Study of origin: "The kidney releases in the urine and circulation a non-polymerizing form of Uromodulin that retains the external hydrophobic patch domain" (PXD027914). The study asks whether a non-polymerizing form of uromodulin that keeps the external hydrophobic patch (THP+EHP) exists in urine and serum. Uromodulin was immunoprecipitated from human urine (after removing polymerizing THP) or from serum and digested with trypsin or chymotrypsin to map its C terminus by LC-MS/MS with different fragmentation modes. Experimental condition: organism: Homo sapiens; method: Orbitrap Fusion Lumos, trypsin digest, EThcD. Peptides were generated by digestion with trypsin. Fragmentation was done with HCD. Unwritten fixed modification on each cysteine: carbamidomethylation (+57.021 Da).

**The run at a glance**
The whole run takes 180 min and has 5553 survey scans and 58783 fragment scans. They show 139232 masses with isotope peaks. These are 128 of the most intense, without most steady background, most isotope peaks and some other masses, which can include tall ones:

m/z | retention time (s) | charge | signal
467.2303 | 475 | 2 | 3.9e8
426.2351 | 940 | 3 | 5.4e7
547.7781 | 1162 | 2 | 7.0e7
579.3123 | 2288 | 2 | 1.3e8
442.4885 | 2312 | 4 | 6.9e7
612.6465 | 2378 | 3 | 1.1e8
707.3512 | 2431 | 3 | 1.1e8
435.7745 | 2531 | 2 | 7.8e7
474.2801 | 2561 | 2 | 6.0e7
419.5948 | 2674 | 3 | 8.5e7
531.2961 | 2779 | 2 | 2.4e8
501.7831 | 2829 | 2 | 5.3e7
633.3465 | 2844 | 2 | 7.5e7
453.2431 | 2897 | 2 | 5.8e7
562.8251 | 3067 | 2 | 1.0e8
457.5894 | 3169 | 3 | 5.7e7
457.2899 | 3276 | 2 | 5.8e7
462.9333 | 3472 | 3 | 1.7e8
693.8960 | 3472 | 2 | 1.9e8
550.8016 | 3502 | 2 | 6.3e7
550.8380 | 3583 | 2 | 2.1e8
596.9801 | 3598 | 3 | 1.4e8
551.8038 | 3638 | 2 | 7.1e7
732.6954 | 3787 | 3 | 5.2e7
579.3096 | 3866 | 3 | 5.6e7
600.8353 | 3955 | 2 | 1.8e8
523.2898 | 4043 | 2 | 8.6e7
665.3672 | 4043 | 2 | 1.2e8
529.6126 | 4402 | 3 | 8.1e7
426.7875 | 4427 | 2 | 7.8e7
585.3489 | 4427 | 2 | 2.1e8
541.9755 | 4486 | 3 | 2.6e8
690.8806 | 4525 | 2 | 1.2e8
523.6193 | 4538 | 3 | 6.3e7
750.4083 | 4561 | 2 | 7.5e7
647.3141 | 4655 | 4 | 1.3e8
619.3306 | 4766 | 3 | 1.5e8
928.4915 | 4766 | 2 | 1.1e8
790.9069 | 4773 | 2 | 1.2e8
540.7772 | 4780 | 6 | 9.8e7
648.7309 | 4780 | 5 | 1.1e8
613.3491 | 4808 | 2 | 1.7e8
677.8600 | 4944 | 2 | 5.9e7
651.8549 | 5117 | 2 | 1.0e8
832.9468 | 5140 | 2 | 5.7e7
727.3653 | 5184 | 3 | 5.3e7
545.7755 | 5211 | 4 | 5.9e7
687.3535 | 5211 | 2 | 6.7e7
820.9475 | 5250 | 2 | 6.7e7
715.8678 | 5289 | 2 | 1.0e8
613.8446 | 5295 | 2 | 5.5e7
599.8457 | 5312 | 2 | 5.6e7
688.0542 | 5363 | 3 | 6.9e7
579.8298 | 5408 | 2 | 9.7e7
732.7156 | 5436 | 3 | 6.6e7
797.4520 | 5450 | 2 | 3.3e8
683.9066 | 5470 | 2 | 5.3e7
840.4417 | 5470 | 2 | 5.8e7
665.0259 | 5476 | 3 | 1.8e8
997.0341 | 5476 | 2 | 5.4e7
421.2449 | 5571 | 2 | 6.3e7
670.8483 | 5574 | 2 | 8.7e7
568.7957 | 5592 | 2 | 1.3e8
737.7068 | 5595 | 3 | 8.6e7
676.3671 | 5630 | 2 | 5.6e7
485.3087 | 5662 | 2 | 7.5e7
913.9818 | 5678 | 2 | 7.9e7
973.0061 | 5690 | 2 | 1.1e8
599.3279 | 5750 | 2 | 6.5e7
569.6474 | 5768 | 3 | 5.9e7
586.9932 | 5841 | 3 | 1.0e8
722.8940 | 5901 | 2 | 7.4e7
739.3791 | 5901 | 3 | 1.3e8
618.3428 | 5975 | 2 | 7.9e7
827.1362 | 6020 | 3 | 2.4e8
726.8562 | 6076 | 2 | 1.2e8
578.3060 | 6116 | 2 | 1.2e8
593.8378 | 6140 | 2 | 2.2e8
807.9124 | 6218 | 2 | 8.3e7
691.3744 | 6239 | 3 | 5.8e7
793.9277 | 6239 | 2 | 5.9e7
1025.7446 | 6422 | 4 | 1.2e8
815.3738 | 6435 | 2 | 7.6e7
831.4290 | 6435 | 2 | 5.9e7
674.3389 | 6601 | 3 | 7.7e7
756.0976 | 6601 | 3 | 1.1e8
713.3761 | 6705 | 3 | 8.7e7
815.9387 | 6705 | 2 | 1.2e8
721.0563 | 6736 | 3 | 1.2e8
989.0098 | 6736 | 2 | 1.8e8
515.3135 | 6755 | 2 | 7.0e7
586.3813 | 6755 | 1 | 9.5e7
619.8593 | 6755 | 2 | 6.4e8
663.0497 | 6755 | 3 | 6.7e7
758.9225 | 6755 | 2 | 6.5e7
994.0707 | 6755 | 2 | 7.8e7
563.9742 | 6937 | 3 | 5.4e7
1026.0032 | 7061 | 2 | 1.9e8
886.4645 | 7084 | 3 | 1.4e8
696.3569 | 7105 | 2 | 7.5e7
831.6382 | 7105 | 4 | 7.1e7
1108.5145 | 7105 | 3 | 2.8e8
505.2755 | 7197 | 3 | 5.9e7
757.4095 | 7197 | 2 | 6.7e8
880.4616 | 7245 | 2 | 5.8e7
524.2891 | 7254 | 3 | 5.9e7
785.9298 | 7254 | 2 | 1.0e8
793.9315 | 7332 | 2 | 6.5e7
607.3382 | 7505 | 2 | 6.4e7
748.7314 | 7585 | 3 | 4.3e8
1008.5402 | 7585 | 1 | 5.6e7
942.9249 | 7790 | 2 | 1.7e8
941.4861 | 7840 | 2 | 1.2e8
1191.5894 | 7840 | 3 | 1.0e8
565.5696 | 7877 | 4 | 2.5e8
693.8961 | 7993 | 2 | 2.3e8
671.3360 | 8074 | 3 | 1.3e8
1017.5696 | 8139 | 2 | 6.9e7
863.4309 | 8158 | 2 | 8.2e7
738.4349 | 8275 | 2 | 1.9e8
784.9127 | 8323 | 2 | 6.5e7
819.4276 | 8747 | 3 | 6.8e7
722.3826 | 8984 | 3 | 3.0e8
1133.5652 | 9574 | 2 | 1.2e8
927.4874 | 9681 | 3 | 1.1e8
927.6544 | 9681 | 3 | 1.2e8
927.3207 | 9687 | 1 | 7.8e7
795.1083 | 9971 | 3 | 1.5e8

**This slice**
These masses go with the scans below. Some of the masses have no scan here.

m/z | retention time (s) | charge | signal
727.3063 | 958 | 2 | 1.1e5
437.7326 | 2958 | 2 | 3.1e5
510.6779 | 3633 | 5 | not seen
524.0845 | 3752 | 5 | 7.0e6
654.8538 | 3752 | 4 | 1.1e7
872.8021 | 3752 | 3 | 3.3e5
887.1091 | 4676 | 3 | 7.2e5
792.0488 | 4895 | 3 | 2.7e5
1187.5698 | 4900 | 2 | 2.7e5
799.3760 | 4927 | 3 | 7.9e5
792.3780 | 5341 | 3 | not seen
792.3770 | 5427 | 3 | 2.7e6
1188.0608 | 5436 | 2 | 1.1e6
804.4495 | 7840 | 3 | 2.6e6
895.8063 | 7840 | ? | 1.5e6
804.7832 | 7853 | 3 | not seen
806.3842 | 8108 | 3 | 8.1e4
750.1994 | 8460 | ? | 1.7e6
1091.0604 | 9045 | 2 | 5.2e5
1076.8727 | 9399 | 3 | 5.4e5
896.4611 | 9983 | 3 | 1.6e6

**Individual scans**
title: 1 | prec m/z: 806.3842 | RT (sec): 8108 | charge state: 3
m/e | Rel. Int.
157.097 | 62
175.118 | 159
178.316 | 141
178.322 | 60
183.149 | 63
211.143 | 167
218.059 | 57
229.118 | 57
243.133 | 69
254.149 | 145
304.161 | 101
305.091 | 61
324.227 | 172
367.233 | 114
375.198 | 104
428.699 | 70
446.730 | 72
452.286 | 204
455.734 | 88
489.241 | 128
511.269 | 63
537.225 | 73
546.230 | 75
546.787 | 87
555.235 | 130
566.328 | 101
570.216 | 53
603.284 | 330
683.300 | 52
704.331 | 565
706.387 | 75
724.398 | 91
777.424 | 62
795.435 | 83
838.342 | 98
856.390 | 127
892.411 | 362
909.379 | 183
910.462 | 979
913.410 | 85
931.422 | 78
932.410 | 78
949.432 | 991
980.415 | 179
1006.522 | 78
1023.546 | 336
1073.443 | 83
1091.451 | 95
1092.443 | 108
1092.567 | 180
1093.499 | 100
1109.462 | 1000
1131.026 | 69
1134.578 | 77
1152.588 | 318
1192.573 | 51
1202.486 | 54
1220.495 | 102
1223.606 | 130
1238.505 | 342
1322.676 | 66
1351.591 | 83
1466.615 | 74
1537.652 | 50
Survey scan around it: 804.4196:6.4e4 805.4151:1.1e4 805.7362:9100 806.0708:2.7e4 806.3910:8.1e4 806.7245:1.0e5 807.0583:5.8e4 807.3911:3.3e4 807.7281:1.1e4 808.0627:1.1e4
Top candidate: [Carbamyl]-IPLIQNGTADIECGSTTNNAER 40%; alternatively [Carbamyl]-IPLIQNGTADLECGSTTNNAER 40%
Mass alone cannot separate the I and L versions.
Fragment assignments under the best match: {"175.12": "y1", "304.16": "y2", "375.20": "y3", "489.24": "y4", "603.28": "y5", "704.33": "y6", "892.41": "y8", "949.43": "y9", "1109.46": "y10", "555.24": "y10(2+)", "1238.51": "y11", "1351.59": "y12", "1466.62": "y13", "1537.65": "y14", "1131.03": "y21(2+)", "157.10": "b1", "254.15": "b2", "367.23": "b3", "931.42": "y9-H2O", "932.41": "y9-NH3", "1091.45": "y10-H2O", "1092.44": "y10-NH3", "546.23": "y10-H2O(2+)", "1220.50": "y11-H2O", "183.15": "internal-PL-CO", "211.14": "internal-PL", "218.06": "internal-CG", "229.12": "internal-DI", "243.13": "internal-IE", "305.09": "internal-CGS", "324.23": "internal-PLI", "452.29": "internal-PLIQ", "566.33": "internal-PLIQN"}

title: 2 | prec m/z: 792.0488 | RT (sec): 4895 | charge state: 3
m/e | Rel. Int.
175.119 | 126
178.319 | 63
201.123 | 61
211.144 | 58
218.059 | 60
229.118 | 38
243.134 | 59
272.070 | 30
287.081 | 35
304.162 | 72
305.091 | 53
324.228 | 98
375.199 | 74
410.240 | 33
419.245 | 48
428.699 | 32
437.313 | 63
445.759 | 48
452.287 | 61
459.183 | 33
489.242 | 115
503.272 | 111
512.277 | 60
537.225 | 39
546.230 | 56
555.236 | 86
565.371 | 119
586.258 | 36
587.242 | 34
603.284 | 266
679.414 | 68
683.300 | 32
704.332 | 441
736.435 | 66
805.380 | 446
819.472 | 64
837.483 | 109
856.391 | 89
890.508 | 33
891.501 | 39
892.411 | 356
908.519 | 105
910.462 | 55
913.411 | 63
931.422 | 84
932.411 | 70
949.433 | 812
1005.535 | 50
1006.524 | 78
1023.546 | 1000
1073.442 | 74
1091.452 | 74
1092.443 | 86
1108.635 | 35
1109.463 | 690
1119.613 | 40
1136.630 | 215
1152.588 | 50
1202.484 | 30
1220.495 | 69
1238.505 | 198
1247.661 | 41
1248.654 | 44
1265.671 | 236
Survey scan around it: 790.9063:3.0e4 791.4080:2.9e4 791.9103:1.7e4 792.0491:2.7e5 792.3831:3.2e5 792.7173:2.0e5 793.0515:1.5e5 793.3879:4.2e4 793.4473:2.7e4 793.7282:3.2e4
Top candidate: IPLIQNGTADIECGSTTNNAER 50%; alternatively IPLIQNGTADLECGSTTNNAER 50%
Mass alone cannot separate the I and L versions.
Fragment assignments under the best match: {"175.12": "y1", "304.16": "y2", "375.20": "y3", "489.24": "y4", "603.28": "y5", "704.33": "y6", "805.38": "y7", "892.41": "y8", "949.43": "y9", "1109.46": "y10", "555.24": "y10(2+)", "1238.51": "y11", "211.14": "b2", "324.23": "b3", "437.31": "b4", "565.37": "b5", "679.41": "b6", "736.44": "b7", "837.48": "b8", "908.52": "b9", "1023.55": "b10", "1136.63": "b11", "1265.67": "b12", "586.26": "y5-NH3", "931.42": "y9-H2O", "932.41": "y9-NH3", "1091.45": "y10-H2O", "1092.44": "y10-NH3", "546.23": "y10-H2O(2+)", "1220.50": "y11-H2O", "819.47": "b8-H2O", "890.51": "b9-H2O", "891.50": "b9-NH3", "1005.54": "b10-H2O", "1006.52": "b10-NH3", "1119.61": "b11-NH3", "1247.66": "b12-H2O", "1248.65": "b12-NH3", "1108.64": "a11", "201.12": "internal-DI-CO", "218.06": "internal-CG", "229.12": "internal-DI", "243.13": "internal-IE", "287.08": "internal-CGS-H2O", "305.09": "internal-CGS", "452.29": "internal-PLIQ"}

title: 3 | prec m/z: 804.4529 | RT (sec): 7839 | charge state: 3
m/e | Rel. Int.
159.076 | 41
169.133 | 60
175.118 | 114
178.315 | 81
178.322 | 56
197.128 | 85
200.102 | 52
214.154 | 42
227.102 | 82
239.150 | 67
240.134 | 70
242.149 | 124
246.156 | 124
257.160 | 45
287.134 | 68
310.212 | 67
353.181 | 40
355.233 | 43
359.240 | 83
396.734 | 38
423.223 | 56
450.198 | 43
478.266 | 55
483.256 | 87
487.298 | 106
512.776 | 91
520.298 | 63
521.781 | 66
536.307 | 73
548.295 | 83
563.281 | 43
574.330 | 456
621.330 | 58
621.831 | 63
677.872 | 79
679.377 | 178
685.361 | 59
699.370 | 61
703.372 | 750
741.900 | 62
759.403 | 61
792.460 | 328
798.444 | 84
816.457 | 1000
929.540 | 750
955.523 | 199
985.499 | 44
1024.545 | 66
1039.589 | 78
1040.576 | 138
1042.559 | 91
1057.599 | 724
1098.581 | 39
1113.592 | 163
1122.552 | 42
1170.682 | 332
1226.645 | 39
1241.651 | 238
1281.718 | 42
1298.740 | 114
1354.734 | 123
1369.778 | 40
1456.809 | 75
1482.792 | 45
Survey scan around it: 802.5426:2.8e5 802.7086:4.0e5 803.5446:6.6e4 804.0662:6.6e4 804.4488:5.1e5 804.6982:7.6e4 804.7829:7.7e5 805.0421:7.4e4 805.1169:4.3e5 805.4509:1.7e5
Top candidate: KQPEPVLYSAQLQLLESQLAR 90%
Fragment assignments: {"175.12": "y1", "246.16": "y2", "359.24": "y3", "487.30": "y4", "574.33": "y5", "703.37": "y6", "816.46": "y7", "929.54": "y8", "1057.60": "y9", "1170.68": "y10", "1298.74": "y11", "1369.78": "y12", "1456.81": "y13", "257.16": "b2", "483.26": "b4", "679.38": "b6", "792.46": "b7", "396.73": "b7(2+)", "955.52": "b8", "478.27": "b8(2+)", "1042.56": "b9", "521.78": "b9(2+)", "1113.59": "b10", "1241.65": "b11", "621.33": "b11(2+)", "1354.73": "b12", "677.87": "b12(2+)", "1482.79": "b13", "741.90": "b13(2+)", "798.44": "b14(2+)", "685.36": "y6-H2O", "1039.59": "y9-H2O", "1040.58": "y9-NH3", "520.30": "y9-H2O(2+)", "1281.72": "y11-NH3", "239.15": "b2-H2O", "240.13": "b2-NH3", "563.28": "b5-NH3", "1024.55": "b9-H2O", "512.78": "b9-H2O(2+)", "548.30": "b10-H2O(2+)", "159.08": "internal-SA", "169.13": "internal-PV-CO", "197.13": "internal-PV", "200.10": "internal-AQ", "214.15": "internal-QL-CO", "227.10": "internal-PE", "242.15": "internal-QL", "287.13": "internal-SAQ", "310.21": "internal-PVL", "355.23": "internal-LQL", "423.22": "internal-PEPV", "450.20": "internal-YSAQ", "536.31": "internal-PEPVL", "699.37": "internal-PEPVLY", "621.83": "b11(2+) iso1"}

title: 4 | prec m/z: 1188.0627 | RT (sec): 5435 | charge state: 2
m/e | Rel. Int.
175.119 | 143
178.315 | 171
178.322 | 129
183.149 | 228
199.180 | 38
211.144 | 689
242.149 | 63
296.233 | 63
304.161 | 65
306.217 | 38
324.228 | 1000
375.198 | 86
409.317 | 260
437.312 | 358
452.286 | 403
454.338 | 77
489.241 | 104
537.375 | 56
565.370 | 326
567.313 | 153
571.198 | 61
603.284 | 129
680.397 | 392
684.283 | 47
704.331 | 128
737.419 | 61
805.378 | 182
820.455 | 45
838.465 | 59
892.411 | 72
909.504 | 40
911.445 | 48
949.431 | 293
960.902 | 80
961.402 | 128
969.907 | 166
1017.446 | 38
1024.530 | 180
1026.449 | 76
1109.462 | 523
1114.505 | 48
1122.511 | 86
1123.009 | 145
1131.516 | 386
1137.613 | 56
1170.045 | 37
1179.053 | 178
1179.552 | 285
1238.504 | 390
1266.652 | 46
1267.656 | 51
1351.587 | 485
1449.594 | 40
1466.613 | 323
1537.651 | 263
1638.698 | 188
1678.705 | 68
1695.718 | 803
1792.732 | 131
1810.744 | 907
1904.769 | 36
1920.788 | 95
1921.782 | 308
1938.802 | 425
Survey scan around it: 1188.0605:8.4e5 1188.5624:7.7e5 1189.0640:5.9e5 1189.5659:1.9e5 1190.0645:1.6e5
Top candidate: IPLIQN[Deamidated]GTADIECGSTTNNAER 50%; alternatively IPLIQN[Deamidated]GTADLECGSTTNNAER 50%
Mass alone cannot separate the I and L versions.
Fragment assignments under the best match: {"175.12": "y1", "304.16": "y2", "375.20": "y3", "489.24": "y4", "603.28": "y5", "704.33": "y6", "805.38": "y7", "892.41": "y8", "949.43": "y9", "1109.46": "y10", "1238.50": "y11", "1351.59": "y12", "1466.61": "y13", "1537.65": "y14", "1638.70": "y15", "1695.72": "y16", "1810.74": "y17", "1938.80": "y18", "969.91": "y18(2+)", "1026.45": "y19(2+)", "1131.52": "y21(2+)", "211.14": "b2", "324.23": "b3", "437.31": "b4", "565.37": "b5", "680.40": "b6", "737.42": "b7", "838.47": "b8", "909.50": "b9", "1024.53": "b10", "1137.61": "b11", "1266.65": "b12", "1449.59": "y13-NH3", "1678.71": "y16-NH3", "1792.73": "y17-H2O", "1920.79": "y18-H2O", "1921.78": "y18-NH3", "960.90": "y18-H2O(2+)", "961.40": "y18-NH3(2+)", "1017.45": "y19-H2O(2+)", "1122.51": "y21-H2O(2+)", "1123.01": "y21-NH3(2+)", "306.22": "b3-H2O", "820.46": "b8-H2O", "183.15": "a2", "296.23": "a3", "409.32": "a4", "537.38": "a5", "1179.05": "precursor-H2O(2+)", "1179.55": "precursor-NH3(2+)", "242.15": "internal-IQ", "452.29": "internal-PLIQ", "567.31": "internal-PLIQN[Deamidated]", "1267.66": "b12 iso1"}

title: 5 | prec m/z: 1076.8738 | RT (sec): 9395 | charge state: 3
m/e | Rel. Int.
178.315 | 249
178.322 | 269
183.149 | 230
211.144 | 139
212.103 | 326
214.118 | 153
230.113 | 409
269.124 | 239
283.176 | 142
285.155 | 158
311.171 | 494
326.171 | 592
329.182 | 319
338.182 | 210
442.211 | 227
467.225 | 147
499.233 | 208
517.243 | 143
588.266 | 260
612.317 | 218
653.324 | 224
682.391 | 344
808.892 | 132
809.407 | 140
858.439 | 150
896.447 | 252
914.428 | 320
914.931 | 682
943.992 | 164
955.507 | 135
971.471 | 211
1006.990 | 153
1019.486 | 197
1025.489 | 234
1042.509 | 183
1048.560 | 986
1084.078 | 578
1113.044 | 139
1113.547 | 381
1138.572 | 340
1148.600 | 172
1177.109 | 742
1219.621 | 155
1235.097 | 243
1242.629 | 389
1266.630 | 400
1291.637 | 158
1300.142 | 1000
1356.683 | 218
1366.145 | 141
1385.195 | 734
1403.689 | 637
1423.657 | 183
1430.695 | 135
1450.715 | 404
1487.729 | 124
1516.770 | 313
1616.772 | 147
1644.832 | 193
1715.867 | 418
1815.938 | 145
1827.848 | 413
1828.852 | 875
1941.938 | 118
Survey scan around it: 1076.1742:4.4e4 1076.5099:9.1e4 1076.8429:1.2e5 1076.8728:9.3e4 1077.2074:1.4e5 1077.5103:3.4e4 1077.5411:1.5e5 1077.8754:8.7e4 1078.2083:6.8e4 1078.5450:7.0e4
Top candidate: GATVMGIDMGEAPLAVAQLHQLESGVSVEYR 99%
Fragment assignments: {"338.18": "y2", "467.23": "y3", "653.32": "y5", "809.41": "y7", "896.45": "y8", "1025.49": "y9", "1138.57": "y10", "1266.63": "y11", "1403.69": "y12", "1516.77": "y13", "1644.83": "y14", "1715.87": "y15", "858.44": "y15(2+)", "1048.56": "y19(2+)", "1084.08": "y20(2+)", "1148.60": "y21(2+)", "1177.11": "y22(2+)", "1242.63": "y23(2+)", "1300.14": "y24(2+)", "1356.68": "y25(2+)", "1385.20": "y26(2+)", "1450.72": "y27(2+)", "230.11": "b3", "329.18": "b4", "517.24": "b6", "1291.64": "y24-NH3(2+)", "212.10": "b3-H2O", "311.17": "b4-H2O", "442.21": "b5-H2O", "499.23": "b6-H2O", "612.32": "b7-H2O", "183.15": "internal-PL-CO", "211.14": "internal-PL"}

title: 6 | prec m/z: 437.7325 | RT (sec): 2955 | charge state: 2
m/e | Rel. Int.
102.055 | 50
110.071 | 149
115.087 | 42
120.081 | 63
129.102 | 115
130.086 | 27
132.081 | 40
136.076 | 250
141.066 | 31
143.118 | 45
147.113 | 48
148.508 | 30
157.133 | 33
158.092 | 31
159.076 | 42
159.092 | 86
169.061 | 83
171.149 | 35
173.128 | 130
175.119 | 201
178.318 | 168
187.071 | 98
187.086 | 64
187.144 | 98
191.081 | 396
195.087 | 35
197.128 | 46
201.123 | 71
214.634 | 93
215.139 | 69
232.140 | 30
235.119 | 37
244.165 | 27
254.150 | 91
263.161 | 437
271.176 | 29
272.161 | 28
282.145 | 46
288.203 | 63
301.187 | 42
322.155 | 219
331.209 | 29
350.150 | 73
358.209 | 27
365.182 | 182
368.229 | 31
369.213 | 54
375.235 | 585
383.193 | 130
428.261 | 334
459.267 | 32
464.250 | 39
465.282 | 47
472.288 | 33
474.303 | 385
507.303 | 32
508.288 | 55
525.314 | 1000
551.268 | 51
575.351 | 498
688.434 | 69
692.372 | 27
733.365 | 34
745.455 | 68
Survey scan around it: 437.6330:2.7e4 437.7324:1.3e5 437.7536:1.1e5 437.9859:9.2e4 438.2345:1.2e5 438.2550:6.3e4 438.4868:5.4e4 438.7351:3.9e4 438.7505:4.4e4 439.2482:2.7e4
Top candidate: YWPPVGR 80%
Fragment assignments: {"175.12": "y1", "232.14": "y2", "331.21": "y3", "428.26": "y4", "214.63": "y4(2+)", "525.31": "y5", "263.16": "y5(2+)", "350.15": "b2", "158.09": "y1-NH3", "508.29": "y5-NH3", "322.16": "a2", "254.15": "internal-PVG", "136.08": "imm. Y", "159.09": "imm. W"}

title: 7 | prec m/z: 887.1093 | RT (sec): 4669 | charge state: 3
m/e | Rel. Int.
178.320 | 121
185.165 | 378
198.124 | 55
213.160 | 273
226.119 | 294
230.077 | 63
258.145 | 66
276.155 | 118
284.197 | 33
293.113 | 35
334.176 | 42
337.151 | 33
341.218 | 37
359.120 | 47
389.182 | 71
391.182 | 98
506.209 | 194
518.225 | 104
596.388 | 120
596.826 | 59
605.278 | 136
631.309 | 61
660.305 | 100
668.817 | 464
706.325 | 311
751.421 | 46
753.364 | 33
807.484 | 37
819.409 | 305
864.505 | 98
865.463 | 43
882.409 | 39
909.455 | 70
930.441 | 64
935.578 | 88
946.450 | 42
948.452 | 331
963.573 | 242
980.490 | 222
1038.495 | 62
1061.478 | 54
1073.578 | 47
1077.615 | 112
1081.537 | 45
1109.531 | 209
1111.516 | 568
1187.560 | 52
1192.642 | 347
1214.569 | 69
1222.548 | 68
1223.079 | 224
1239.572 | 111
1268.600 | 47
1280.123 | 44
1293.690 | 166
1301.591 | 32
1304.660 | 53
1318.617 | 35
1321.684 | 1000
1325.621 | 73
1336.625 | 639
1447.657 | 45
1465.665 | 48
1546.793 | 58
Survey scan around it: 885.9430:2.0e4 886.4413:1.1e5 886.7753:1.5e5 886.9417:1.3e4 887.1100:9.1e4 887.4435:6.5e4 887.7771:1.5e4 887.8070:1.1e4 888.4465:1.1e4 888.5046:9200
Top candidate: VLAGVRPNGVNDEPQYELTVDDEK with an M+2 precursor 99%
Fragment assignments: {"276.16": "y2", "391.18": "y3", "506.21": "y4", "605.28": "y5", "706.33": "y6", "819.41": "y7", "948.45": "y8", "1111.52": "y9", "1239.57": "y10", "1336.63": "y11", "668.82": "y11(2+)", "1465.67": "y12", "1187.56": "y21(2+)", "1223.08": "y22(2+)", "213.16": "b2", "284.20": "b3", "341.22": "b4", "596.39": "b6", "807.48": "b8", "864.51": "b9", "963.57": "b10", "1077.62": "b11", "1192.64": "b12", "596.83": "b12(2+)", "1321.68": "b13", "1546.79": "b15", "258.15": "y2-H2O", "930.44": "y8-H2O", "1222.55": "y10-NH3", "1318.62": "y11-H2O", "660.31": "y11-NH3(2+)", "1447.66": "y12-H2O", "1214.57": "y22-NH3(2+)", "1304.66": "b13-NH3", "185.17": "a2", "935.58": "a10", "1293.69": "a13", "198.12": "internal-PQ-CO", "226.12": "internal-PQ", "230.08": "internal-ND", "293.11": "internal-YE", "359.12": "internal-NDE", "389.18": "internal-PQY", "518.23": "internal-EPQY", "631.31": "internal-PQYEL"}

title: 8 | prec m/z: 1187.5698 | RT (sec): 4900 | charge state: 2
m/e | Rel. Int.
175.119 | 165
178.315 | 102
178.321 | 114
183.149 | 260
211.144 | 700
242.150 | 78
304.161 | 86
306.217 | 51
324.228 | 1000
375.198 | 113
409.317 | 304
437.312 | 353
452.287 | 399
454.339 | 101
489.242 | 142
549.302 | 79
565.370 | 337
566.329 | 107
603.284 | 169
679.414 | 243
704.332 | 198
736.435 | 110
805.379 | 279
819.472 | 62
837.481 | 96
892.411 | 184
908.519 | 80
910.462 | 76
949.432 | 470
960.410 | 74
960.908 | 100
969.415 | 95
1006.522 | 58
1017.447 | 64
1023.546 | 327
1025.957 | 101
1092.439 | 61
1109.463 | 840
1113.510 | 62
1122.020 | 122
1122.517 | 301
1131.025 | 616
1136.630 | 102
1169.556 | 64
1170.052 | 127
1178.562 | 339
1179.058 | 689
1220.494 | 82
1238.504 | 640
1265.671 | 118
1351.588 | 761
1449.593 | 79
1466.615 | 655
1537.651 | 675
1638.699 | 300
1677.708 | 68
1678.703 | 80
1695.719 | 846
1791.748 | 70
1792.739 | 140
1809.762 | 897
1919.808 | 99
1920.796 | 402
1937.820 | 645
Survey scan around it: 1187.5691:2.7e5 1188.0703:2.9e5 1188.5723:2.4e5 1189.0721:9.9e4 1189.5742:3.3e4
Top candidate: IPLIQNGTADIECGSTTNNAER 50%; alternatively IPLIQNGTADLECGSTTNNAER 50%
Mass alone cannot separate the I and L versions.
Fragment assignments under the best match: {"175.12": "y1", "304.16": "y2", "375.20": "y3", "489.24": "y4", "603.28": "y5", "704.33": "y6", "805.38": "y7", "892.41": "y8", "949.43": "y9", "1109.46": "y10", "1238.50": "y11", "1351.59": "y12", "1466.62": "y13", "1537.65": "y14", "1638.70": "y15", "1695.72": "y16", "1809.76": "y17", "1937.82": "y18", "969.42": "y18(2+)", "1025.96": "y19(2+)", "1131.03": "y21(2+)", "211.14": "b2", "324.23": "b3", "437.31": "b4", "565.37": "b5", "679.41": "b6", "736.44": "b7", "837.48": "b8", "908.52": "b9", "1023.55": "b10", "1136.63": "b11", "1265.67": "b12", "1092.44": "y10-NH3", "1220.49": "y11-H2O", "1449.59": "y13-NH3", "1677.71": "y16-H2O", "1678.70": "y16-NH3", "1791.75": "y17-H2O", "1792.74": "y17-NH3", "1919.81": "y18-H2O", "1920.80": "y18-NH3", "960.41": "y18-H2O(2+)", "960.91": "y18-NH3(2+)", "1017.45": "y19-NH3(2+)", "1122.02": "y21-H2O(2+)", "1122.52": "y21-NH3(2+)", "306.22": "b3-H2O", "819.47": "b8-H2O", "1006.52": "b10-NH3", "183.15": "a2", "409.32": "a4", "1178.56": "precursor-H2O(2+)", "1179.06": "precursor-NH3(2+)", "242.15": "internal-IQ", "452.29": "internal-PLIQ", "566.33": "internal-PLIQN"}

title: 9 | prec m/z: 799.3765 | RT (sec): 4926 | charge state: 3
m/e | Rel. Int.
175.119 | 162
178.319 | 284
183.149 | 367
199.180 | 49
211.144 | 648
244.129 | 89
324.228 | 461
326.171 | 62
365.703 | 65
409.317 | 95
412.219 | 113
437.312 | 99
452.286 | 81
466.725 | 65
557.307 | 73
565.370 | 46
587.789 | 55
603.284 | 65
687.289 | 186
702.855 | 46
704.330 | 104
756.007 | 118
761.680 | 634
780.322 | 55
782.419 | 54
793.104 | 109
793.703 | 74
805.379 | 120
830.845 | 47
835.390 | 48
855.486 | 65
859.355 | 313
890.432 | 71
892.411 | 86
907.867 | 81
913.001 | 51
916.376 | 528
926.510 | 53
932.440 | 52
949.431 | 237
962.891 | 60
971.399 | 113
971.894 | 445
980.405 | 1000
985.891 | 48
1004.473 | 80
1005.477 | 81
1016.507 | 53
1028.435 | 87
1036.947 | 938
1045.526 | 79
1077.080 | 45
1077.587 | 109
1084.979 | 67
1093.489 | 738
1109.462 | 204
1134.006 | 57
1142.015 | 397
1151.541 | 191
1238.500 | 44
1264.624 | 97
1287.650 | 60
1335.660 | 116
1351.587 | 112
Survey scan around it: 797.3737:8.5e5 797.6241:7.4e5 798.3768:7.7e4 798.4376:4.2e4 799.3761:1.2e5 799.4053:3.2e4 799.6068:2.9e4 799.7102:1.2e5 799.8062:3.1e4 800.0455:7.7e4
Top candidate: IPLIQNGTADIECGSTTNNAER with a sodium ion in place of a proton (+21.982 Da); the site is not settled 45%; alternatively IPLIQNGTADLECGSTTNNAER, carrying a sodium ion in place of a proton (+21.982 Da) at an undetermined site 45%
Mass alone cannot separate the I and L versions.
Fragment assignments under the best match: {"175.12": "y1", "603.28": "y5", "704.33": "y6", "805.38": "y7", "892.41": "y8", "949.43": "y9", "1109.46": "y10", "1238.50": "y11", "1351.59": "y12", "780.32": "y14(2+)", "830.85": "y15(2+)", "859.36": "y16(2+)", "916.38": "y17(2+)", "980.41": "y18(2+)", "1036.95": "y19(2+)", "1093.49": "y20(2+)", "1142.02": "y21(2+)", "761.68": "y21(3+)", "211.14": "b2", "324.23": "b3", "437.31": "b4", "565.37": "b5", "1045.53": "b10", "1287.65": "b12", "907.87": "y17-NH3(2+)", "971.40": "y18-H2O(2+)", "971.89": "y18-NH3(2+)", "1028.44": "y19-NH3(2+)", "1084.98": "y20-NH3(2+)", "183.15": "a2", "409.32": "a4", "793.70": "precursor-NH3(3+)", "452.29": "internal-PLIQ"}

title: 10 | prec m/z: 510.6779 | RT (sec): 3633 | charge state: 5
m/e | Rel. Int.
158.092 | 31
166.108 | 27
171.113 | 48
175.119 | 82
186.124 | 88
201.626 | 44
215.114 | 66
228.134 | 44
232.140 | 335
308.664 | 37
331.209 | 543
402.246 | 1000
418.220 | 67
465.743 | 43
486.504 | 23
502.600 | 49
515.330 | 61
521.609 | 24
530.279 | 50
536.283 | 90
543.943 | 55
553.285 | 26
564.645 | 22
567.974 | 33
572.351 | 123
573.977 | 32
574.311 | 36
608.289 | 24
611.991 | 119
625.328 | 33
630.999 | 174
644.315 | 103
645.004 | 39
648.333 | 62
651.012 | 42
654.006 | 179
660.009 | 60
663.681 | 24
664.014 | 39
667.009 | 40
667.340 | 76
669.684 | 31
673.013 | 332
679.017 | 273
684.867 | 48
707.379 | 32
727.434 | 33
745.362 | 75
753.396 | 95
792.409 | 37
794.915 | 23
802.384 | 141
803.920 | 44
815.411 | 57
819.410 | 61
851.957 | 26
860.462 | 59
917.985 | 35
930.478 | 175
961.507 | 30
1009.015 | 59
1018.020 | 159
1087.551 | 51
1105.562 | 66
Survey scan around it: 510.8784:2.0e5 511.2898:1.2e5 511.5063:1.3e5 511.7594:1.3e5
Top candidate: FRNPETGKPELVHTLNGSGLAVGR 99%
Fragment assignments: {"175.12": "y1", "232.14": "y2", "331.21": "y3", "166.11": "y3(2+)", "402.25": "y4", "201.63": "y4(2+)", "515.33": "y5", "572.35": "y6", "418.22": "b3", "644.32": "b5", "745.36": "b6", "802.38": "b7", "930.48": "b8", "465.74": "b8(2+)", "684.87": "b12(2+)", "753.40": "b13(2+)", "502.60": "b13(3+)", "803.92": "b14(2+)", "536.28": "b14(3+)", "860.46": "b15(2+)", "573.98": "b15(3+)", "611.99": "b16(3+)", "631.00": "b17(3+)", "660.01": "b18(3+)", "1018.02": "b19(2+)", "679.02": "b19(3+)", "158.09": "y1-NH3", "215.11": "y2-NH3", "794.92": "b14-H2O(2+)", "1009.02": "b19-H2O(2+)", "171.11": "internal-GL", "186.12": "internal-GK", "228.13": "internal-LN", "574.31": "b15(3+) iso1"}

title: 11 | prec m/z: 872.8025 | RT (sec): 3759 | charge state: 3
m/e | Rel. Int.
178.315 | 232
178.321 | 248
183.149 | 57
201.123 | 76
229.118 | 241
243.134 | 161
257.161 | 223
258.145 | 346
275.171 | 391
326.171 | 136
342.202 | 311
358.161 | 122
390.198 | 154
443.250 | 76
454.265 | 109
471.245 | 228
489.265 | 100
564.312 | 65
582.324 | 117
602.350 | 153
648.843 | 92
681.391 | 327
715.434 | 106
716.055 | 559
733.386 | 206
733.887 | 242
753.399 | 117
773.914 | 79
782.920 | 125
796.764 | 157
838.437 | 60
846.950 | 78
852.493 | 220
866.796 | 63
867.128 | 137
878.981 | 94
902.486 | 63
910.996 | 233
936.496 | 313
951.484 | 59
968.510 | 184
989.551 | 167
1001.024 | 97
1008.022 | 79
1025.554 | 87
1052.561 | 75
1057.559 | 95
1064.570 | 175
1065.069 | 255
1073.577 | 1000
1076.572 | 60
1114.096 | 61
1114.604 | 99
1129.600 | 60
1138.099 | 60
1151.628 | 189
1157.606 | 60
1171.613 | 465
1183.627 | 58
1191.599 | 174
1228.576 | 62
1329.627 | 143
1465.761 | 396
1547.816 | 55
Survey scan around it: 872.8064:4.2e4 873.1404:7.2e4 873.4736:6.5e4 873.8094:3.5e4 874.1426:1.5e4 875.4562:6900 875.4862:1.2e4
Top candidate: LDLEPIDKQVPNAGHHHLLVDQK 99%
Fragment assignments: {"275.17": "y2", "390.20": "y3", "489.27": "y4", "602.35": "y5", "715.43": "y6", "852.49": "y7", "989.55": "y8", "1183.63": "y10", "1465.76": "y13", "733.39": "y13(2+)", "782.92": "y14(2+)", "846.95": "y15(2+)", "911.00": "y16(2+)", "968.51": "y17(2+)", "1073.58": "y19(2+)", "1138.10": "y20(2+)", "796.76": "y21(3+)", "229.12": "b2", "342.20": "b3", "471.25": "b4", "1052.56": "b9", "1151.63": "b10", "951.48": "b17(2+)", "1008.02": "b18(2+)", "1064.57": "b19(2+)", "1114.10": "b20(2+)", "1171.61": "b21(2+)", "257.16": "y2-H2O", "258.15": "y2-NH3", "1547.82": "y14-NH3", "773.91": "y14-H2O(2+)", "838.44": "y15-NH3(2+)", "902.49": "y16-NH3(2+)", "1065.07": "y19-NH3(2+)", "201.12": "a2", "443.25": "a4", "866.80": "precursor-H2O(3+)", "867.13": "precursor-NH3(3+)", "243.13": "internal-LE", "326.17": "internal-PID", "358.16": "internal-DLE", "454.27": "internal-PIDK", "582.32": "internal-PIDKQ", "681.39": "internal-PIDKQV", "733.89": "y13(2+) iso1", "1114.60": "b20(2+) iso1"}

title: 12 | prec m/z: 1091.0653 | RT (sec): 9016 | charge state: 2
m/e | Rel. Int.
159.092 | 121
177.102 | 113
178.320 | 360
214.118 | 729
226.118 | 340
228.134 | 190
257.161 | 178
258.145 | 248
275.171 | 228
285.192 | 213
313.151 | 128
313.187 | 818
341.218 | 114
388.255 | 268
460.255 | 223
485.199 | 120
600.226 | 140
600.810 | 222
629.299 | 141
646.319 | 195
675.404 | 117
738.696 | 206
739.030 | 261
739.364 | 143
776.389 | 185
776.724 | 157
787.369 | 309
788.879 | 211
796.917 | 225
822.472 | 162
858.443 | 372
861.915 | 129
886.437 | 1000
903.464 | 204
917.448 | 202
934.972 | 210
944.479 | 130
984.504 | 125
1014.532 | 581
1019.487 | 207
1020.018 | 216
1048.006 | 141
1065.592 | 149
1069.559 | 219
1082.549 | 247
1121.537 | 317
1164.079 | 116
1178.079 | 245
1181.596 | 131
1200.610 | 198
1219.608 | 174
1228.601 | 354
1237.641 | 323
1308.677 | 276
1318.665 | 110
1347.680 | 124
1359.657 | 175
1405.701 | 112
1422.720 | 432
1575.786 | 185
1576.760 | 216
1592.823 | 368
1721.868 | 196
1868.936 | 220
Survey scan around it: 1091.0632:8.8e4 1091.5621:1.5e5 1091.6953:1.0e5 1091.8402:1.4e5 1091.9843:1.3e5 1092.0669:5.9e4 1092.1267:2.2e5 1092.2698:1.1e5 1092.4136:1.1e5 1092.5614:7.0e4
Top candidate: [Carbamyl]-VAVFEGLNAGDKDFSSIIQK 55%; alternatively [Carbamyl]-VAVFEGINAGDKDFSSIIQK 30%
Mass alone cannot separate the I and L versions.
Fragment assignments under the best match: {"275.17": "y2", "388.26": "y3", "675.40": "y6", "822.47": "y7", "1065.59": "y9", "1237.64": "y11", "1308.68": "y12", "1422.72": "y13", "1592.82": "y15", "796.92": "y15(2+)", "1721.87": "y16", "1868.94": "y17", "934.97": "y17(2+)", "984.50": "y18(2+)", "1020.02": "y19(2+)", "214.12": "b2", "313.19": "b3", "460.26": "b4", "646.32": "b6", "944.48": "b9", "1359.66": "b13", "257.16": "y2-H2O", "258.15": "y2-NH3", "1405.70": "y13-NH3", "1575.79": "y15-NH3", "285.19": "a3", "1082.55": "precursor-NH3(2+)", "228.13": "internal-LN"}

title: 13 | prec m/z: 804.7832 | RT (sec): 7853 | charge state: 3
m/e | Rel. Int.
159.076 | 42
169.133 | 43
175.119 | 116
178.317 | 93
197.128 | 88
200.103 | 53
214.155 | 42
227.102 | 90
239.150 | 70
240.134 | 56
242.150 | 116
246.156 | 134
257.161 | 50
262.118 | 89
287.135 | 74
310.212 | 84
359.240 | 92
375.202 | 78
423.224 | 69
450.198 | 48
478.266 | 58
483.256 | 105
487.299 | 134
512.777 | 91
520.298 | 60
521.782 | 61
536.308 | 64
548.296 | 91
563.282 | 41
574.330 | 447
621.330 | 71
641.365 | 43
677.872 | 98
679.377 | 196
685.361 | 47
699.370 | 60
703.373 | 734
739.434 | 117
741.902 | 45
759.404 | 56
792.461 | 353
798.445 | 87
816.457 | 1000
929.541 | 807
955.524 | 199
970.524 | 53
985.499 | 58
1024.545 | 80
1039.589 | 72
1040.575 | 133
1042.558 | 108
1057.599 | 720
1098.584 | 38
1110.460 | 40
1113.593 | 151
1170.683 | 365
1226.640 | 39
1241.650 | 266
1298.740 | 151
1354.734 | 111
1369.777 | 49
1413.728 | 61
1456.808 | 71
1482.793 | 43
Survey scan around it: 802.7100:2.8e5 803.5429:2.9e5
Top candidate: KQPEPVLYSAQLQLLESQLAR with an M+1 precursor 99%
Fragment assignments: {"175.12": "y1", "246.16": "y2", "359.24": "y3", "487.30": "y4", "574.33": "y5", "703.37": "y6", "816.46": "y7", "929.54": "y8", "1057.60": "y9", "1170.68": "y10", "1298.74": "y11", "1369.78": "y12", "1456.81": "y13", "257.16": "b2", "483.26": "b4", "679.38": "b6", "792.46": "b7", "955.52": "b8", "478.27": "b8(2+)", "1042.56": "b9", "521.78": "b9(2+)", "1113.59": "b10", "1241.65": "b11", "621.33": "b11(2+)", "1354.73": "b12", "677.87": "b12(2+)", "1482.79": "b13", "741.90": "b13(2+)", "798.45": "b14(2+)", "685.36": "y6-H2O", "1039.59": "y9-H2O", "1040.58": "y9-NH3", "520.30": "y9-H2O(2+)", "641.37": "y11-NH3(2+)", "239.15": "b2-H2O", "240.13": "b2-NH3", "563.28": "b5-NH3", "1024.55": "b9-H2O", "512.78": "b9-H2O(2+)", "548.30": "b10-H2O(2+)", "159.08": "internal-SA", "169.13": "internal-PV-CO", "197.13": "internal-PV", "200.10": "internal-AQ", "214.16": "internal-QL-CO", "227.10": "internal-PE", "242.15": "internal-QL", "287.14": "internal-SAQ", "310.21": "internal-PVL", "423.22": "internal-PEPV", "450.20": "internal-YSAQ", "536.31": "internal-PEPVL", "699.37": "internal-PEPVLY"}

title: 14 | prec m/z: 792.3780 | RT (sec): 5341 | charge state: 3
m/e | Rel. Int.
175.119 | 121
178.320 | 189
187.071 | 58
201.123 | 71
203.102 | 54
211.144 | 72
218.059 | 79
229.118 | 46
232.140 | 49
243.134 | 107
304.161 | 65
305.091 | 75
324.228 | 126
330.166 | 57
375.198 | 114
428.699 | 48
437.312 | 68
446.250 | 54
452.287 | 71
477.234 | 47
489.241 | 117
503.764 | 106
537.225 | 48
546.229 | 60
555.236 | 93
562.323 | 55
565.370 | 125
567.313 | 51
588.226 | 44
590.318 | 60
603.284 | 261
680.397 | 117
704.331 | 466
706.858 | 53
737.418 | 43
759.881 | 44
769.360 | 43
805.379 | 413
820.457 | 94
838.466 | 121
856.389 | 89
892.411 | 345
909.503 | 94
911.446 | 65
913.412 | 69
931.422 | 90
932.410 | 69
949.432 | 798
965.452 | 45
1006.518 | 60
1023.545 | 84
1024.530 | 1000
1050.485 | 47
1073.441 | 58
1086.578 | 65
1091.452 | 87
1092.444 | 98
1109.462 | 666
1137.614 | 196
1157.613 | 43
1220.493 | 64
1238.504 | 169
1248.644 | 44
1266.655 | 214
Top candidate: IPLIQN[Deamidated]GTADIECGSTTNNAER 50%; alternatively IPLIQN[Deamidated]GTADLECGSTTNNAER 50%
Mass alone cannot separate the I and L versions.
Fragment assignments under the best match: {"175.12": "y1", "304.16": "y2", "375.20": "y3", "489.24": "y4", "603.28": "y5", "704.33": "y6", "805.38": "y7", "892.41": "y8", "949.43": "y9", "1109.46": "y10", "555.24": "y10(2+)", "1238.50": "y11", "211.14": "b2", "324.23": "b3", "437.31": "b4", "565.37": "b5", "680.40": "b6", "737.42": "b7", "838.47": "b8", "909.50": "b9", "1024.53": "b10", "1137.61": "b11", "1266.66": "b12", "931.42": "y9-H2O", "932.41": "y9-NH3", "1091.45": "y10-H2O", "1092.44": "y10-NH3", "546.23": "y10-H2O(2+)", "1220.49": "y11-H2O", "820.46": "b8-H2O", "1006.52": "b10-H2O", "1248.64": "b12-H2O", "187.07": "internal-AD", "201.12": "internal-DI-CO", "203.10": "internal-TT", "218.06": "internal-CG", "229.12": "internal-DI", "243.13": "internal-IE", "305.09": "internal-CGS", "452.29": "internal-PLIQ", "567.31": "internal-PLIQN[Deamidated]"}

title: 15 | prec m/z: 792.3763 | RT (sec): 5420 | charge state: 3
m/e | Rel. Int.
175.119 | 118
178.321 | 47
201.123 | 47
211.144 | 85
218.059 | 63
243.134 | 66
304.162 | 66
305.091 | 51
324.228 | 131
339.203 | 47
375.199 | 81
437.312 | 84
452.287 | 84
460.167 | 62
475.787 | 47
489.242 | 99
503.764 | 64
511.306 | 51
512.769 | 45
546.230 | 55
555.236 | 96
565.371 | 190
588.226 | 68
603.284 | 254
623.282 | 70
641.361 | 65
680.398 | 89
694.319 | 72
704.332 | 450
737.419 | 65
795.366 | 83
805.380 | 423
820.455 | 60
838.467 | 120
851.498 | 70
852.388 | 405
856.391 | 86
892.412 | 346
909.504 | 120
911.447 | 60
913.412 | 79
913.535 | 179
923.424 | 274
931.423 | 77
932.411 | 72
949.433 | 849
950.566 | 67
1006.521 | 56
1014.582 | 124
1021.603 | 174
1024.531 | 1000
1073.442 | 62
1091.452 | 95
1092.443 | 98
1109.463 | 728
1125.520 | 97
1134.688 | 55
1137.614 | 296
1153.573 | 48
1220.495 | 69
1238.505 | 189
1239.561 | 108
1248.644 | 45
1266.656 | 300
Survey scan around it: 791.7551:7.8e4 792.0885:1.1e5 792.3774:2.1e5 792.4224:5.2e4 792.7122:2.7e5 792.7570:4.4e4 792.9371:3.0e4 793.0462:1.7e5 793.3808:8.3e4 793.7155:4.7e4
Top candidate: IPLIQN[Deamidated]GTADIECGSTTNNAER 50%; alternatively IPLIQN[Deamidated]GTADLECGSTTNNAER 50%
Mass alone cannot separate the I and L versions.
Fragment assignments under the best match: {"175.12": "y1", "304.16": "y2", "375.20": "y3", "489.24": "y4", "603.28": "y5", "704.33": "y6", "805.38": "y7", "892.41": "y8", "949.43": "y9", "1109.46": "y10", "555.24": "y10(2+)", "1238.51": "y11", "211.14": "b2", "324.23": "b3", "437.31": "b4", "565.37": "b5", "680.40": "b6", "737.42": "b7", "838.47": "b8", "909.50": "b9", "1024.53": "b10", "1137.61": "b11", "1266.66": "b12", "931.42": "y9-H2O", "932.41": "y9-NH3", "1091.45": "y10-H2O", "1092.44": "y10-NH3", "546.23": "y10-H2O(2+)", "1220.50": "y11-H2O", "820.46": "b8-H2O", "1006.52": "b10-H2O", "1248.64": "b12-H2O", "218.06": "internal-CG", "243.13": "internal-IE", "305.09": "internal-CGS", "452.29": "internal-PLIQ"}

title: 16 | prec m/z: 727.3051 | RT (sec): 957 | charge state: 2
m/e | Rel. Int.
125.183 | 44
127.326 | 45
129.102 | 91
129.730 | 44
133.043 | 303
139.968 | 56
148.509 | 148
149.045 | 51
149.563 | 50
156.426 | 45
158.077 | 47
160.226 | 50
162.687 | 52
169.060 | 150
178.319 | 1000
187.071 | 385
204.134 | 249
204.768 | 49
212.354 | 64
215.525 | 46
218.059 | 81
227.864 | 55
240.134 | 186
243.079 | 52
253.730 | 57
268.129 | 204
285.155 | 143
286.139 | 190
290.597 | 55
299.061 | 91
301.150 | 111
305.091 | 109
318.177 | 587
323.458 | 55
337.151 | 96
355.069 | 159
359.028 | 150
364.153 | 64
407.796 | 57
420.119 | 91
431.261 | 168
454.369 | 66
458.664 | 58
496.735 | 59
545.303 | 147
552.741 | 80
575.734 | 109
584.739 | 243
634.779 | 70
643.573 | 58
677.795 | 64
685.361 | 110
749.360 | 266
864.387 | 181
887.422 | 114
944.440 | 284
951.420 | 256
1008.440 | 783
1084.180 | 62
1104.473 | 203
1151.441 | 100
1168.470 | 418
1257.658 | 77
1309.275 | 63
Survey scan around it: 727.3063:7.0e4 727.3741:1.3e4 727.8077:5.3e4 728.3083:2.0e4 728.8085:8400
Top candidate: EGVCGSDGM[Oxidation]NINGK 99%
Fragment assignments: {"204.13": "y2", "318.18": "y3", "431.26": "y4", "545.30": "y5", "749.36": "y7", "864.39": "y8", "951.42": "y9", "1008.44": "y10", "1168.47": "y11", "584.74": "y11(2+)", "187.07": "b2", "286.14": "b3", "129.10": "y1-H2O", "301.15": "y3-NH3", "685.36": "y7-CH4SO", "887.42": "y9-CH4SO", "944.44": "y10-CH4SO", "1104.47": "y11-CH4SO", "1151.44": "y11-NH3", "552.74": "y11-CH4SO(2+)", "575.73": "y11-H2O(2+)", "169.06": "b2-H2O", "268.13": "b3-H2O", "218.06": "internal-CG", "285.16": "internal-ING", "305.09": "internal-CGS", "420.12": "internal-CGSD", "133.04": "imm. C(cam)"}

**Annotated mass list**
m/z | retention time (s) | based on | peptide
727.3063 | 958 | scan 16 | EGVCGSDGM[Oxidation]NINGK
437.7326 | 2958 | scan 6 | YWPPVGR (uncertain)
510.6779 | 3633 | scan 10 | FRNPETGKPELVHTLNGSGLAVGR
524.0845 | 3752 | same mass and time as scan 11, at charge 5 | LDLEPIDKQVPNAGHHHLLVDQK
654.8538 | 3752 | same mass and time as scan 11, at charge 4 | LDLEPIDKQVPNAGHHHLLVDQK
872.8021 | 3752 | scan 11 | LDLEPIDKQVPNAGHHHLLVDQK
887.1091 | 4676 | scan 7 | VLAGVRPNGVNDEPQYELTVDDEK with an M+2 precursor
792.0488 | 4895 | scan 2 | IPLIQNGTADIECGSTTNNAER (I or L uncertain)
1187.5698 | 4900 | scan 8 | IPLIQNGTADIECGSTTNNAER (I or L uncertain)
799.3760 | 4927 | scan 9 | IPLIQNGTADIECGSTTNNAER and a sodium ion in place of a proton (+21.982 Da), position not fixed by the fragments (I or L uncertain)
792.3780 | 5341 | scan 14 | IPLIQN[Deamidated]GTADIECGSTTNNAER (I or L uncertain)
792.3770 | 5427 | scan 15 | IPLIQN[Deamidated]GTADIECGSTTNNAER (I or L uncertain)
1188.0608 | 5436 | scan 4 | IPLIQN[Deamidated]GTADIECGSTTNNAER (I or L uncertain)
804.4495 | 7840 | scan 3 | KQPEPVLYSAQLQLLESQLAR
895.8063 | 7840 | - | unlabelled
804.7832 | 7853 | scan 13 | KQPEPVLYSAQLQLLESQLAR with an M+1 precursor
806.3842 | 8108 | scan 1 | [Carbamyl]-IPLIQNGTADIECGSTTNNAER (only a guess)
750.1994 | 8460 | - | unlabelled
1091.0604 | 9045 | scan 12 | [Carbamyl]-VAVFEGLNAGDKDFSSIIQK (I or L uncertain)
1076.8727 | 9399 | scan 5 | GATVMGIDMGEAPLAVAQLHQLESGVSVEYR
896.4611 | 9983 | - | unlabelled